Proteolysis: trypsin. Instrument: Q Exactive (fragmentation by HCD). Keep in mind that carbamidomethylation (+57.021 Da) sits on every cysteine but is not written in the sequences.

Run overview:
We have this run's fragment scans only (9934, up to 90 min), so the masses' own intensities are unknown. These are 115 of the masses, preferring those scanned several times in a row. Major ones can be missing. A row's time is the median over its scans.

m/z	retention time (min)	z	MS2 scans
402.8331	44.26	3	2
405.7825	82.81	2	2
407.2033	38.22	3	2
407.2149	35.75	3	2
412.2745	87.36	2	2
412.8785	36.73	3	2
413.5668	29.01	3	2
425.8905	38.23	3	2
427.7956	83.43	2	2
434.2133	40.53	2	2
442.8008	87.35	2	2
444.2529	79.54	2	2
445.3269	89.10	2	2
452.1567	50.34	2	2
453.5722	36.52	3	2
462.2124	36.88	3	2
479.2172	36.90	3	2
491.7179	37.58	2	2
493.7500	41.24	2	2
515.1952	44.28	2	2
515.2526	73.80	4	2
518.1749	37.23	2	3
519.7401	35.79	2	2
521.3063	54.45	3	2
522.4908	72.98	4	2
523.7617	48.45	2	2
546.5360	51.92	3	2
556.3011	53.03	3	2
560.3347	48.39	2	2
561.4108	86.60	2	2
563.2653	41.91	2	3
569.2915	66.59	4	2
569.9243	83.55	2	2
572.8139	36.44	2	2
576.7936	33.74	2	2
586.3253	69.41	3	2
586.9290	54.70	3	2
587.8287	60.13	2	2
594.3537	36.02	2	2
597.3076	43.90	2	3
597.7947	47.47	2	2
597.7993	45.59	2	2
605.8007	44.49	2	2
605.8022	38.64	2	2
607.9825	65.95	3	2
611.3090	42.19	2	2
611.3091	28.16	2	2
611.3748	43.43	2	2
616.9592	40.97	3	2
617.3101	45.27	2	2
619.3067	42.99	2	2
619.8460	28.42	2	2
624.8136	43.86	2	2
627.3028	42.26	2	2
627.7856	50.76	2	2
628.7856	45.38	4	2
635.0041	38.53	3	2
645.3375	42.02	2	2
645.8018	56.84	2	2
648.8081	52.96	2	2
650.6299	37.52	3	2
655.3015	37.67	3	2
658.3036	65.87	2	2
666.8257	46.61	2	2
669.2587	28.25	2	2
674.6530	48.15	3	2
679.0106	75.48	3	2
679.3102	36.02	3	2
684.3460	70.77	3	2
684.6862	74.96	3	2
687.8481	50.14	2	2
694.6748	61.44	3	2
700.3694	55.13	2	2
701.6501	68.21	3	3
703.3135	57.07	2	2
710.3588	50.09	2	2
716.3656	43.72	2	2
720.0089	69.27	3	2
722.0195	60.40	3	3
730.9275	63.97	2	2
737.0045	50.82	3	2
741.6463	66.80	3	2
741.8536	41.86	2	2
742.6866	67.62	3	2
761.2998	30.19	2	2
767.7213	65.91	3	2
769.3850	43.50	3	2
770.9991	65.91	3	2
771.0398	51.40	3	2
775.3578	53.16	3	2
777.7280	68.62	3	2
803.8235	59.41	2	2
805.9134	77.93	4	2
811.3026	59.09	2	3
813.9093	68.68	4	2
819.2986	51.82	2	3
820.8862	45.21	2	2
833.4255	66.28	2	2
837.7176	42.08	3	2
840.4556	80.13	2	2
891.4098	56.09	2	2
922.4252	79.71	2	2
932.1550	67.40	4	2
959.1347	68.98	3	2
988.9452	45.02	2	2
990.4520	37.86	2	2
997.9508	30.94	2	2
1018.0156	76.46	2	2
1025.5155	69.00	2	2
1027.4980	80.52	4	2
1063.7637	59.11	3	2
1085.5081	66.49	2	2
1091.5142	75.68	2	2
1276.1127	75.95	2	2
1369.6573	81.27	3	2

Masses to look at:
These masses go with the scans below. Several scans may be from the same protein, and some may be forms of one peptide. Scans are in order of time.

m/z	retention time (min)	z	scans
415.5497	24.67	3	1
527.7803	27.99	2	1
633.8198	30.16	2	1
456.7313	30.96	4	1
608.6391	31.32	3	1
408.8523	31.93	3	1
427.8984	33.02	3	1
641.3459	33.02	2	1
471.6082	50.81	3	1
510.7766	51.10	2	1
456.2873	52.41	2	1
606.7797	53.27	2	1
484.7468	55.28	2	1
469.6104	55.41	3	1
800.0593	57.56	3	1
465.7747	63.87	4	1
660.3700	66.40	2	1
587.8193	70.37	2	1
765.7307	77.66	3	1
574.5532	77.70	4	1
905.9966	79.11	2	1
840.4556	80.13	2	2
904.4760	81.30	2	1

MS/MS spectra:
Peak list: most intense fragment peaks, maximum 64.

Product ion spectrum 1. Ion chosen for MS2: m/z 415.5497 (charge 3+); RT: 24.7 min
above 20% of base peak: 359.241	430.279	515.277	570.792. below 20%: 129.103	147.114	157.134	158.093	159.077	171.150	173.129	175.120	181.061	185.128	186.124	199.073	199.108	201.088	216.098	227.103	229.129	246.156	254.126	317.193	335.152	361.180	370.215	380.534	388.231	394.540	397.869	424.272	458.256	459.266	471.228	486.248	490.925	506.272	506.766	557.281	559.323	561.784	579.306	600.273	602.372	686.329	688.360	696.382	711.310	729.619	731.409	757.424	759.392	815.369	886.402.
Fragment ions: 175.120: y1, 246.156: y2, 359.241: y3, 430.279: y4, 559.323: y5, 688.360: y6, 458.256: y8(2+), 515.277: y9(2+), 579.306: y10(2+), 216.098: b2, 486.248: b4, 557.281: b5, 686.329: b6, 815.369: b7, 886.402: b8, 158.093: y1-17, 229.129: y2-17, 506.272: y9-18(2+), 506.766: y9-17(2+), 570.792: y10-17(2+), 199.073: b2-17, 335.152: b6-17(2+), 157.134: int(AI-28), 185.128: int(AI), 201.088: int(AE)
ID: SQNRAEEAIAR
Reliability: high

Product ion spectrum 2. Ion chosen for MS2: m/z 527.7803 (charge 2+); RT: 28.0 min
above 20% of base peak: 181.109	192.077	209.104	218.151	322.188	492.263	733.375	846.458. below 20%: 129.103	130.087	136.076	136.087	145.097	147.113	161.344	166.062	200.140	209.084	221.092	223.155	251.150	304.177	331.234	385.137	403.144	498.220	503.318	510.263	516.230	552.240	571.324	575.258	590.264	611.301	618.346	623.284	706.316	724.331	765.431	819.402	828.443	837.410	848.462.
Fragment ions: 147.113: y1, 218.151: y2, 331.234: y3, 503.318: y5, 618.346: y6, 733.375: y7, 846.458: y8, 492.263: y9(2+), 209.104: b2, 322.188: b3, 552.240: b5, 623.284: b6, 724.331: b7, 837.410: b8, 129.103: y1-18, 130.087: y1-17, 200.140: y2-18, 828.443: y8-18, 304.177: b3-18, 706.316: b7-18, 819.402: b8-18, 181.109: a2, 223.155: int(HL-28), 251.150: int(HL), 403.144: int(DDAT)
ID: AHLDDATIAK
Reliability: high

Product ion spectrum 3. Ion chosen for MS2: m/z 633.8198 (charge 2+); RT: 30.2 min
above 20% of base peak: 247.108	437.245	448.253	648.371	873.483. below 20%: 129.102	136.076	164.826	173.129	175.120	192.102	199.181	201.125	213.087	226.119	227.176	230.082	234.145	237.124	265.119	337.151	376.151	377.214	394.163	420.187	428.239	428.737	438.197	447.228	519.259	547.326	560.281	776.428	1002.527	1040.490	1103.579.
Fragment ions: 175.120: y1, 377.214: y3, 448.253: y4, 547.326: y5, 648.371: y6, 776.428: y7, 873.483: y8, 437.245: y8(2+), 1002.527: y9, 1103.579: y10, 265.119: b2, 394.163: b3, 428.239: y8-18(2+), 428.737: y8-17(2+), 247.108: b2-18, 376.151: b3-18, 237.124: a2, 173.129: int(TV-28), 201.125: int(TV), 226.119: int(PQ), 136.076: imm Y
ID: YTEPQTVATTR
Reliability: high

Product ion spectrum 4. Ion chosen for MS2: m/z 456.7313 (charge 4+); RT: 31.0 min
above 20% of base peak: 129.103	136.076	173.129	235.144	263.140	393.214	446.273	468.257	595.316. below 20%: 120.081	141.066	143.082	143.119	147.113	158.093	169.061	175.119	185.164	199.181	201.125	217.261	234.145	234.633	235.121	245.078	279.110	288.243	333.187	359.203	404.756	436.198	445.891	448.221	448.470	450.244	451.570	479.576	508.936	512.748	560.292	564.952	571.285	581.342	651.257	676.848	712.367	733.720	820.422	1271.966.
Fragment ions: 147.113: y1, 234.145: y2, 468.257: y4, 234.633: y4(2+), 581.342: y5, 404.756: y7(2+), 595.316: y10(2+), 676.848: y11(2+), 451.570: y11(3+), 712.367: y12(2+), 508.936: y13(3+), 129.103: y1-18, 450.244: y4-18, 169.061: b2-17, 158.093: a2, 136.076: imm Y
ID: NANTAYHDEVKLPHSK
Reliability: high

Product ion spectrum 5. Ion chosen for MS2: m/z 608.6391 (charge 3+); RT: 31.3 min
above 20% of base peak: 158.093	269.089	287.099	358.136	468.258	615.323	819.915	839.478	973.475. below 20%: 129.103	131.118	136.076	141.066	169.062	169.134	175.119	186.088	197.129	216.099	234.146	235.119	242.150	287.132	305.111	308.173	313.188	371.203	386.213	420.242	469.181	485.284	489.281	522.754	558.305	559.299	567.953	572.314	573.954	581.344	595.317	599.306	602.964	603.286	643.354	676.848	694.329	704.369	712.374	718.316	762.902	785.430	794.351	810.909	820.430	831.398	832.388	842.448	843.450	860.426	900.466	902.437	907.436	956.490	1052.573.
Same neutral mass as scan 4, at another charge and at about the same time. The peaks in common include scan 4's y2, y4, y5, y10(2+), y11(2+) and y12(2+).
Fragment ions: 234.146: y2, 371.203: y3, 468.258: y4, 581.344: y5, 1052.573: y9, 595.317: y10(2+), 676.848: y11(2+), 712.374: y12(2+), 762.902: y13(2+), 819.915: y14(2+), 186.088: b2, 129.103: y1-18, 810.909: y14-18(2+), 169.062: b2-17, 158.093: a2, 602.964: parent-17(3+), 136.076: imm Y
ID: NANTAYHDEVKLPHSK
Reliability: high

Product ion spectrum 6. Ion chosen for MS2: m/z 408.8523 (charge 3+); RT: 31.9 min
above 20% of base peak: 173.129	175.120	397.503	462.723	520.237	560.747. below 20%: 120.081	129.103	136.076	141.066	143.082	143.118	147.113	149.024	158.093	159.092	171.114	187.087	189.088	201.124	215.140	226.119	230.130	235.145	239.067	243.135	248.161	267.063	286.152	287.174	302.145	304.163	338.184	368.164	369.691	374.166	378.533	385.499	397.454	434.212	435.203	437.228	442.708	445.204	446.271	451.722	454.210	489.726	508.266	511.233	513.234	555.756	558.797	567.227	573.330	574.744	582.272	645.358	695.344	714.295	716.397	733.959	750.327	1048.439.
Fragment ions: 175.120: y1, 304.163: y2, 435.203: y3, 582.272: y4, 369.691: y5(2+), 434.212: y6(2+), 462.723: y7(2+), 520.237: y8(2+), 555.756: y9(2+), 286.152: y2-18, 454.210: y7-17(2+), 511.233: y8-18(2+), 158.093: a2, 120.081: imm F
ID: NADGERFMER
Reliability: high

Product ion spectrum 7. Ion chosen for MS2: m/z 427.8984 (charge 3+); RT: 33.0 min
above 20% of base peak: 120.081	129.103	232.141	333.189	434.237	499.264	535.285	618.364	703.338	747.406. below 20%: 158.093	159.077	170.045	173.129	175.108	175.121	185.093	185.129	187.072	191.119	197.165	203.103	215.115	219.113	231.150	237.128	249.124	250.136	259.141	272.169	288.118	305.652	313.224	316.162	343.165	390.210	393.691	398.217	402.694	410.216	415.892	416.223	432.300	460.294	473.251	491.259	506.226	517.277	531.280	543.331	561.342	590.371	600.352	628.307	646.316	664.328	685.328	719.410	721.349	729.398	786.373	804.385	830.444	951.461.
Fragment ions: 175.121: y1, 232.141: y2, 333.189: y3, 434.237: y4, 535.285: y5, 664.328: y6, 721.349: y7, 313.224: b3, 460.294: b4, 561.342: b5, 618.364: b6, 747.406: b7, 158.093: y1-17, 215.115: y2-17, 316.162: y3-17, 416.223: y4-18, 517.277: y5-18, 259.141: y5-18(2+), 646.316: y6-18, 703.338: y7-18, 804.385: y8-18, 402.694: y8-18(2+), 951.461: y9-18, 543.331: b5-18, 272.169: b5-18(2+), 600.352: b6-18, 729.398: b7-18, 830.444: b8-18, 432.300: a4, 590.371: a6, 719.410: a7, 159.077: int(TG), 175.108: int(TT-28), 185.093: int(TT-18), 185.129: int(IA), 187.072: int(GE), 191.119: int(AF-28), 203.103: int(TT), 219.113: int(AF), 249.124: int(FT), 288.118: int(TGE), 120.081: imm F
ID: KIAFTGETTTGR
Reliability: high

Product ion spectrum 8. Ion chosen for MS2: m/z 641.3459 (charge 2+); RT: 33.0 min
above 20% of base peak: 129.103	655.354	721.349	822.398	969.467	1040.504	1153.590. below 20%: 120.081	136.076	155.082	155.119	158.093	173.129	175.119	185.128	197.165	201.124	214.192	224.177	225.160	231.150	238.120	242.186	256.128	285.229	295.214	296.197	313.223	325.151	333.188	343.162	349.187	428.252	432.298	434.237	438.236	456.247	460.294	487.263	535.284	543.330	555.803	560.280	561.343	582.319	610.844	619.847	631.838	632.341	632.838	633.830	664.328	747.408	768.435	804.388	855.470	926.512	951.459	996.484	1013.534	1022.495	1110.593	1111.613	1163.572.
Same neutral mass as scan 7, in a different charge state and at about the same time. Recurring here: scan 7's b5, b7, y1, y3, y4, y5, y6 and y7.
Fragment ions: 175.119: y1, 333.188: y3, 434.237: y4, 535.284: y5, 664.328: y6, 721.349: y7, 822.398: y8, 969.467: y9, 1040.504: y10, 1153.590: y11, 242.186: b2, 313.223: b3, 460.294: b4, 561.343: b5, 747.408: b7, 158.093: y1-17, 804.388: y8-18, 951.459: y9-18, 1022.495: y10-18, 224.177: b2-18, 225.160: b2-17, 295.214: b3-18, 296.197: b3-17, 543.330: b5-18, 214.192: a2, 285.229: a3, 432.298: a4, 632.341: parent-18(2+), 632.838: parent-17(2+), 185.128: int(IA), 120.081: imm F
ID: KIAFTGETTTGR
Reliability: high

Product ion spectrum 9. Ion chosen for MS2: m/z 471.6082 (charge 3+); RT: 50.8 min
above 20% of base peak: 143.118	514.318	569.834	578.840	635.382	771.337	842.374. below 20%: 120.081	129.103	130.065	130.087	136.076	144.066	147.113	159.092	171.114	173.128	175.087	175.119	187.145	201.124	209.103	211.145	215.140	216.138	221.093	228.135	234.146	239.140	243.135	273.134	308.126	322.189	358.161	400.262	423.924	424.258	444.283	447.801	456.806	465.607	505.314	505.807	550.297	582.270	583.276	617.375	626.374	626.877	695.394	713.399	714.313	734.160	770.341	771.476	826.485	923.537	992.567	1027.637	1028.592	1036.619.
Fragment ions: 147.113: y1, 234.146: y2, 444.283: y4, 400.262: y7(2+), 456.806: y8(2+), 1027.637: y9, 514.318: y9(2+), 578.840: y10(2+), 635.382: y11(2+), 423.924: y11(3+), 144.066: b1, 129.103: y1-18, 130.087: y1-17, 216.138: y2-18, 447.801: y8-18(2+), 505.314: y9-18(2+), 505.807: y9-17(2+), 569.834: y10-18(2+), 626.374: y11-18(2+), 239.140: b2-18, 465.607: parent-18(3+), 173.128: int(LS-28), 201.124: int(LS), 211.145: int(PL), 215.140: int(IE-28), 243.135: int(IE), 358.161: int(IED), 424.258: y11(3+) iso1, 626.877: y11-18(2+) iso1
ID: (+42.01)-TIEDIARKPLSK
Reliability: high

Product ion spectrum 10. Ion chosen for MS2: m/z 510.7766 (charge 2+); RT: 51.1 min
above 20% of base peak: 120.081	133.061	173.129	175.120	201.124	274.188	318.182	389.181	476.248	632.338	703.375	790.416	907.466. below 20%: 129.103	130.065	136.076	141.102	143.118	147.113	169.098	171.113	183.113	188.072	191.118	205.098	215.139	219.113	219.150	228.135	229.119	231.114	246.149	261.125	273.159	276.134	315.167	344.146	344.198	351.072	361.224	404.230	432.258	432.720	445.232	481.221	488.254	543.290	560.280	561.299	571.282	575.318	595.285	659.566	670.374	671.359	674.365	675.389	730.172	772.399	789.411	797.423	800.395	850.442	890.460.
Fragment ions: 175.120: y1, 274.188: y2, 476.248: y4, 575.318: y5, 703.375: y7, 850.442: y8, 907.466: y9, 171.113: b2, 318.182: b3, 632.338: b7, 445.232: y9-18(2+), 143.118: a2, 191.118: int(FA-28), 205.098: int(GF), 219.113: int(FA), 228.135: int(AGV), 276.134: int(GFA), 315.167: int(AGVS), 120.081: imm F
ID: LGFAGVSDVR
Reliability: high

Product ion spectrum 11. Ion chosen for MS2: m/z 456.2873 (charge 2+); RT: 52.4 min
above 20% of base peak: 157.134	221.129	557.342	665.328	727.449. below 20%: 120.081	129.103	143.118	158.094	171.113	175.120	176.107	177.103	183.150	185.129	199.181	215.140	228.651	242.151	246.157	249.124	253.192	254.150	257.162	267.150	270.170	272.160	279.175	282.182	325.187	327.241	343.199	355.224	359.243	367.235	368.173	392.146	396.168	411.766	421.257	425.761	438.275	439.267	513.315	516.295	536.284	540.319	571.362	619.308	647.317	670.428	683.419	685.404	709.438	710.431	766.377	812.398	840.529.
Fragment ions: 175.120: y1, 246.157: y2, 359.243: y3, 228.651: y4(2+), 557.342: y5, 279.175: y5(2+), 670.428: y6, 727.449: y7, 840.529: y8, 185.129: b2, 242.151: b3, 158.094: y1-17, 439.267: y4-17, 540.319: y5-17, 270.170: y5-18(2+), 709.438: y7-18, 355.224: y7-18(2+), 411.766: y8-18(2+), 438.275: b5-18, 157.134: a2, 143.118: int(LG-28), 171.113: int(LG), 215.140: int(LT), 254.150: int(GLT-18), 272.160: int(GLT), 282.182: int(PLA)
ID: ALGLTPLAR
Reliability: high
Further peaks fit a co-eluting peptide: TFEDFVR/2 at m/z 457.22, with 249.124: b2, 421.257: y3, 536.284: y4, 665.328: y5, 812.398: y6

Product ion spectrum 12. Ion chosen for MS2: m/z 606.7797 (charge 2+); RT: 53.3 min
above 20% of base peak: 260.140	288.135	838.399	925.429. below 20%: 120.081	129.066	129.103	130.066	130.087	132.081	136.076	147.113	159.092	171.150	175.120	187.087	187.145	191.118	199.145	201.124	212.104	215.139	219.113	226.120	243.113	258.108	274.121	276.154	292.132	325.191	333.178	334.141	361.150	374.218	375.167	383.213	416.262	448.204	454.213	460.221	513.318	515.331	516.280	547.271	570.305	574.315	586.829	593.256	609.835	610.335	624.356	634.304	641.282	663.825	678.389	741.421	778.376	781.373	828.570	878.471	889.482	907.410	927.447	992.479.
Fragment ions: 147.113: y1, 276.154: y2, 333.178: y3, 448.204: y4, 547.271: y5, 634.304: y6, 781.373: y7, 838.399: y8, 925.429: y9, 288.135: b2, 375.167: b3, 129.103: y1-18, 130.087: y1-17, 907.410: y9-18, 454.213: y9-18(2+), 260.140: a2, 274.121: int(WS), 292.132: int(SGF), 120.081: imm F, 159.092: imm W
ID: TWSGFSVDGEK
Reliability: high

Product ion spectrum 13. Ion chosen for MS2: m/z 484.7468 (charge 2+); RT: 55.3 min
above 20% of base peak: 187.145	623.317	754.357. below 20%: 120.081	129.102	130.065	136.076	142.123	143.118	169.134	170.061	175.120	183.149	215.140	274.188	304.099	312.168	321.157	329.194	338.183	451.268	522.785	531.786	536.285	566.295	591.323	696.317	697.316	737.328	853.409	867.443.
Fragment ions: 175.120: y1, 338.183: y2, 451.268: y3, 566.295: y4, 623.317: y5, 754.357: y6, 867.443: y7, 215.140: b2, 321.157: y2-17, 737.328: y6-17, 187.145: a2, 304.099: int(MGD), 136.076: imm Y
ID: TLMGDLYR
Reliability: high

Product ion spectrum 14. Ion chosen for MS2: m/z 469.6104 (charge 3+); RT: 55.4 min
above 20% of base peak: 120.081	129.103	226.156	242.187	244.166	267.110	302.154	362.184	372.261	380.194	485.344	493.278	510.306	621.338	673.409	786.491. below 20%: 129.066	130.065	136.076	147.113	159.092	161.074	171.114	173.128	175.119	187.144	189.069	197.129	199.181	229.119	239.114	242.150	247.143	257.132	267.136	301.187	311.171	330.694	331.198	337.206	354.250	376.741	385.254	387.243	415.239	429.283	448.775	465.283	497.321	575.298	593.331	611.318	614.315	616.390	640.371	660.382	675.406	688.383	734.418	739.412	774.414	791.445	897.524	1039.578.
Fragment ions: 147.113: y1, 244.166: y2, 372.261: y3, 485.344: y4, 616.390: y5, 673.409: y6, 337.206: y6(2+), 786.491: y7, 267.110: b2, 380.194: b3, 493.278: b4, 247.143: b4(2+), 621.338: b5, 311.171: b5(2+), 734.418: b6, 791.445: b7, 129.103: y1-18, 226.156: y2-18, 354.250: y3-18, 897.524: y8-17, 362.184: b3-18, 774.414: b7-17, 239.114: a2, 465.283: a4, 161.074: int(GM-28), 171.114: int(LG), 189.069: int(GM), 242.150: int(LQ), 242.187: int(LK), 302.154: int(LGM), 415.239: int(LGML)
ID: HEILQLGMLKPK
Reliability: high

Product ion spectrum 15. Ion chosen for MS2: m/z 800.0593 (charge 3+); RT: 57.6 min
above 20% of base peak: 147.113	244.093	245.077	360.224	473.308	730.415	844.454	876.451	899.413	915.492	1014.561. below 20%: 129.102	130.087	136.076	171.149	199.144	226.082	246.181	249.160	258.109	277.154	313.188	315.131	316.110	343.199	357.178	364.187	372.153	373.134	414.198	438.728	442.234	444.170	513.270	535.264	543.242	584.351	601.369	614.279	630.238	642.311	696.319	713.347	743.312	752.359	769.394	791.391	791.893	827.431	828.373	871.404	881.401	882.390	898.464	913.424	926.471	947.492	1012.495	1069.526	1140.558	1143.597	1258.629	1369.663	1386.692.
Fragment ions: 147.113: y1, 246.181: y2, 360.224: y3, 473.308: y4, 601.369: y5, 730.415: y6, 844.454: y7, 915.492: y8, 1014.561: y9, 1143.597: y10, 1258.629: y11, 1386.692: y13, 199.144: b2, 313.188: b3, 442.234: b4, 513.270: b5, 642.311: b6, 713.347: b7, 828.373: b8, 899.413: b9, 1012.495: b10, 1069.526: b11, 1140.558: b12, 129.102: y1-18, 130.087: y1-17, 343.199: y3-17, 827.431: y7-17, 898.464: y8-17, 1369.663: y13-17, 696.319: b7-17, 881.401: b9-18, 882.390: b9-17, 171.149: a2, 226.082: int(NE-18), 244.093: int(NE), 245.077: int(DE), 258.109: int(EQ), 315.131: int(NEA), 357.178: int(DALG), 372.153: int(NEQ), 373.134: int(GADE), 414.198: int(VNEA)
ID: VVNEAEADALGADEVANEQINVK
Reliability: high

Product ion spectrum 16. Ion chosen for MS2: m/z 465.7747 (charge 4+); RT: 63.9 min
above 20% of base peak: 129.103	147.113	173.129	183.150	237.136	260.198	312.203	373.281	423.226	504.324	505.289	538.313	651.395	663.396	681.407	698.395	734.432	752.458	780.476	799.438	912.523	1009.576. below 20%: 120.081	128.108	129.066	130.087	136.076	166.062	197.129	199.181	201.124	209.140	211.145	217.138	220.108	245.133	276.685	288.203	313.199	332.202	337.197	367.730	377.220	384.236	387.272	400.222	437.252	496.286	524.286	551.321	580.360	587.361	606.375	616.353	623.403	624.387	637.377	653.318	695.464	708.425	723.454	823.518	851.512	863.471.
Fragment ions: 147.113: y1, 423.226: y3, 551.321: y4, 698.395: y5, 799.438: y6, 400.222: y6(2+), 912.523: y7, 1009.576: y8, 505.289: y8(2+), 337.197: y8(3+), 129.066: b2, 384.236: b4, 538.313: b6, 651.395: b7, 851.512: b9, 129.103: y1-18, 130.087: y1-17, 496.286: y8-18(2+), 734.432: b8-18, 623.403: a7, 823.518: a9, 173.129: int(TV-28), 183.150: int(PI-28), 197.129: int(VP), 201.124: int(TV), 211.145: int(PI), 313.199: int(GVR), 377.220: int(TFK), 524.286: int(TFKF), 587.361: int(PITFK), 120.081: imm F
ID: AGVRPGLTVPITFKFEK
Reliability: high

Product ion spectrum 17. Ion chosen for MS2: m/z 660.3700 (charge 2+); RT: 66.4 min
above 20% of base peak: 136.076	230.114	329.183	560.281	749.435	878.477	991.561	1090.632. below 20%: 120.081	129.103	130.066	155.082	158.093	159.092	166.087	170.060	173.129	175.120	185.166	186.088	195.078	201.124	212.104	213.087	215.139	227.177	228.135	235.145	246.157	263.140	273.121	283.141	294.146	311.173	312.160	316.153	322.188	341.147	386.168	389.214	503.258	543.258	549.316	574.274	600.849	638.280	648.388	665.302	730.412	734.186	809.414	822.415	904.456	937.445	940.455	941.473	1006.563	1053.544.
Fragment ions: 175.120: y1, 322.188: y2, 549.316: y4, 648.388: y5, 749.435: y6, 878.477: y7, 991.561: y8, 1090.632: y9, 230.114: b2, 329.183: b3, 158.093: y1-17, 600.849: y10-18(2+), 212.104: b2-18, 213.087: b2-17, 311.173: b3-18, 312.160: b3-17, 173.129: int(TV-28), 201.124: int(TV), 228.135: int(QV), 120.081: imm F
ID: TQVIETVNLFR
Reliability: high

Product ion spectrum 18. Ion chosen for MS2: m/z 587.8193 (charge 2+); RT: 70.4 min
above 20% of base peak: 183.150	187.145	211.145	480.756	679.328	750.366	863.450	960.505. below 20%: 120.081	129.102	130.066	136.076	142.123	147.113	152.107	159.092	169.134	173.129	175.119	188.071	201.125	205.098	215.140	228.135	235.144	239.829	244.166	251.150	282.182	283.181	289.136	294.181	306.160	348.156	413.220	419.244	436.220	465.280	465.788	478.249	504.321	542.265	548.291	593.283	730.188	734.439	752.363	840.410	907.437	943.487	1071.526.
Fragment ions: 175.119: y1, 419.244: y3, 548.291: y4, 679.328: y5, 750.366: y6, 863.450: y7, 960.505: y8, 480.756: y8(2+), 215.140: b2, 294.181: b3-18, 187.145: a2, 183.150: int(PL-28), 211.145: int(PL), 282.182: int(PLA), 413.220: int(PLAM), 542.265: int(PLAME)
ID: LTPLAMEMLR
Reliability: high

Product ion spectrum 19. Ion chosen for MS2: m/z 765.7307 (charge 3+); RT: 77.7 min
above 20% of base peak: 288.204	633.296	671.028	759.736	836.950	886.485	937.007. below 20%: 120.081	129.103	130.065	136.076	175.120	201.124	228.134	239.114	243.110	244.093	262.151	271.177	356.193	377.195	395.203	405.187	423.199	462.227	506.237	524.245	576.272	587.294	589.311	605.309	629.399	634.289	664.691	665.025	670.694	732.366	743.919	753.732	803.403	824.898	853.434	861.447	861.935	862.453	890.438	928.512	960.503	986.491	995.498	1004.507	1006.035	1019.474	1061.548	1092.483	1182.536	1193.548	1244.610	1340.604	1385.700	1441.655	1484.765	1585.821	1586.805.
Fragment ions: 175.120: y1, 288.204: y2, 629.399: y5, 960.503: y8, 1061.548: y9, 743.919: y13(2+), 836.950: y15(2+), 886.485: y16(2+), 937.007: y17(2+), 670.694: y18(3+), 423.199: b4, 524.245: b5, 890.438: b17(2+), 1004.507: b19(2+), 271.177: y2-17, 506.237: b5-18, 605.309: b6-18, 824.898: b16-18(2+), 995.498: b19-18(2+), 395.203: a4, 759.736: parent-18(3+), 201.124: int(TV), 239.114: int(HT), 671.028: y18(3+) iso1
ID: EGVHTVGELVGRTESDLLDIR
Reliability: fairly high

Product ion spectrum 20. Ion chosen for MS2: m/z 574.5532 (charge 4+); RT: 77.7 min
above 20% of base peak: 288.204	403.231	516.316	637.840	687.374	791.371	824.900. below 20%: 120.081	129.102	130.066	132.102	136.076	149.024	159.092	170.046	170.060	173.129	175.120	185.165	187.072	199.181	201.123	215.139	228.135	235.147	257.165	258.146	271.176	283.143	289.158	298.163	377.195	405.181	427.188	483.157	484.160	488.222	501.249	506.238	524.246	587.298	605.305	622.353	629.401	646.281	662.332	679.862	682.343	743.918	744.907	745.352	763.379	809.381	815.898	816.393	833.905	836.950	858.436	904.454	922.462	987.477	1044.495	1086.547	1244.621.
The same neutral mass as scan 19, at another charge and at about the same time. The peaks in common include scan 19's b5, y1, y2, y5, y13(2+) and y15(2+).
Fragment ions: 175.120: y1, 288.204: y2, 403.231: y3, 516.316: y4, 629.401: y5, 637.840: y11(2+), 687.374: y12(2+), 743.918: y13(2+), 836.950: y15(2+), 187.072: b2, 524.246: b5, 809.381: b8, 922.462: b9, 833.905: b16(2+), 271.176: y2-17, 506.238: b5-18, 605.305: b6-18, 662.332: b7-18, 791.371: b8-18, 904.454: b9-18, 824.900: b16-18(2+), 258.146: a3, 173.129: int(TV-28), 201.123: int(TV)
ID: EGVHTVGELVGRTESDLLDIR
Reliability: high

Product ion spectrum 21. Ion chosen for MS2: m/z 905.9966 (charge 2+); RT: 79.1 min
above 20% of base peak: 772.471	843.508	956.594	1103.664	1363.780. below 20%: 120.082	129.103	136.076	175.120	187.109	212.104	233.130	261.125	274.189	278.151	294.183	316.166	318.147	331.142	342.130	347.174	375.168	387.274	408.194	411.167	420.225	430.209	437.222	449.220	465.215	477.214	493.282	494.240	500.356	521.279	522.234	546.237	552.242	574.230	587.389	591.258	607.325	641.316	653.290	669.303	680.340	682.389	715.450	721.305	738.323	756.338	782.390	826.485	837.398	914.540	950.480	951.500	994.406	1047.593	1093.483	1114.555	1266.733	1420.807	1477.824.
Fragment ions: 175.120: y1, 274.189: y2, 387.274: y3, 500.356: y4, 587.389: y5, 715.450: y6, 772.471: y7, 843.508: y8, 956.594: y9, 1103.664: y10, 1266.733: y11, 1363.780: y12, 682.389: y12(2+), 1420.807: y13, 1477.824: y14, 187.109: b2, 826.485: y8-17, 316.166: b3-18, 430.209: b5-18, 837.398: b8-18, 950.480: b9-18, 212.104: int(GGP), 233.130: int(PY-28), 261.125: int(PY), 318.147: int(GPY), 375.168: int(GGPY), 408.194: int(PYF), 465.215: int(GPYF), 521.279: int(PYFI), 120.082: imm F, 136.076: imm Y
ID: VSFGGPYFIAGQSLLVR
Reliability: high

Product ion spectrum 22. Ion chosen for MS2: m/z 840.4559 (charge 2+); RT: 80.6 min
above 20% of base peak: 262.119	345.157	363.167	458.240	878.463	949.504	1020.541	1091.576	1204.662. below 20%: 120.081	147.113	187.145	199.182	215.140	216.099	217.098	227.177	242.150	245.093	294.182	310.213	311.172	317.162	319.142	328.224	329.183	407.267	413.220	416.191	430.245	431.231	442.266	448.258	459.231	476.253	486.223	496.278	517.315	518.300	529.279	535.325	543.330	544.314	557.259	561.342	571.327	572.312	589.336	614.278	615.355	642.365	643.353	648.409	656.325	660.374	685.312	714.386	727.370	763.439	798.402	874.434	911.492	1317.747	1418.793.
Fragment ions: 147.113: y1, 294.182: y2, 407.267: y3, 535.325: y4, 648.409: y5, 763.439: y6, 878.463: y7, 949.504: y8, 1020.541: y9, 1091.576: y10, 1204.662: y11, 1317.747: y12, 1418.793: y13, 262.119: b2, 363.167: b3, 476.253: b4, 589.336: b5, 660.374: b6, 517.315: y4-18, 518.300: y4-17, 245.093: b2-17, 345.157: b3-18, 458.240: b4-18, 571.327: b5-18, 572.312: b5-17, 642.365: b6-18, 643.353: b6-17, 714.386: b7-17, 448.258: a4, 561.342: a5, 187.145: int(TL-28), 199.182: int(LL-28), 215.140: int(TL), 216.099: int(NT), 227.177: int(LL), 242.150: int(LQ), 310.213: int(TLL-18), 311.172: int(NTL-18), 328.224: int(TLL), 329.183: int(NTL), 442.266: int(NTLL), 120.081: imm F
ID: FNTLLAAADDLQLFK
Reliability: high

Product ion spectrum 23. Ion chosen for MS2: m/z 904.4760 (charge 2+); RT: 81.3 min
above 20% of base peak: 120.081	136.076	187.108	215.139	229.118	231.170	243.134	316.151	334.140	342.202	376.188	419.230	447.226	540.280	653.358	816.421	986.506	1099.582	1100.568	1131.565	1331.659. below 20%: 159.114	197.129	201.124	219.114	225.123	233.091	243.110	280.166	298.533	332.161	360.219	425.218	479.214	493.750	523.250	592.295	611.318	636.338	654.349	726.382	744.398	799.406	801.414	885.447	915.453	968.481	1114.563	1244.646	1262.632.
Fragment ions: 231.170: y2, 360.219: y3, 229.118: b2, 376.188: b3, 447.226: b4, 744.398: b7, 801.414: b8, 915.453: b9, 986.506: b10, 1099.582: b11, 1262.632: b12, 342.202: y3-18, 726.382: b7-18, 968.481: b10-18, 1244.646: b12-18, 1331.659: b13-18, 201.124: a2, 419.230: a4, 159.114: int(SV-28), 187.108: int(SV), 215.139: int(EL-28), 219.114: int(FA), 225.123: int(EL-18), 243.110: int(GNA), 243.134: int(EL), 316.151: int(SVE), 334.140: int(DFA), 479.214: int(YSVE), 540.280: int(PSLGNA), 120.081: imm F, 136.076: imm Y
ID: LDFAPSLGNAIYSVELV
Reliability: high

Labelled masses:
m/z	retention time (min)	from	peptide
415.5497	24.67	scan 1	SQNRAEEAIAR
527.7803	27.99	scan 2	AHLDDATIAK
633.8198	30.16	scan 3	YTEPQTVATTR
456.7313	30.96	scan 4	NANTAYHDEVKLPHSK
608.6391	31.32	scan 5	NANTAYHDEVKLPHSK
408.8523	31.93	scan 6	NADGERFMER
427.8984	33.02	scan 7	KIAFTGETTTGR
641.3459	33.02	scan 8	KIAFTGETTTGR
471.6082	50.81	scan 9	(+42.01)-TIEDIARKPLSK
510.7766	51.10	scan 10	LGFAGVSDVR
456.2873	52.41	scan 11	ALGLTPLAR
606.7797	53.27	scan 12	TWSGFSVDGEK
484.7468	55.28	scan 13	TLMGDLYR
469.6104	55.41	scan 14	HEILQLGMLKPK
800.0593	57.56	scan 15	VVNEAEADALGADEVANEQINVK
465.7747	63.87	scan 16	AGVRPGLTVPITFKFEK
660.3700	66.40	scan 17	TQVIETVNLFR
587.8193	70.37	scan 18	LTPLAMEMLR
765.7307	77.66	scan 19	EGVHTVGELVGRTESDLLDIR
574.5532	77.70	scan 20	EGVHTVGELVGRTESDLLDIR
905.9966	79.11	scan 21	VSFGGPYFIAGQSLLVR
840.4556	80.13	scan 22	FNTLLAAADDLQLFK
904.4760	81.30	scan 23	LDFAPSLGNAIYSVELV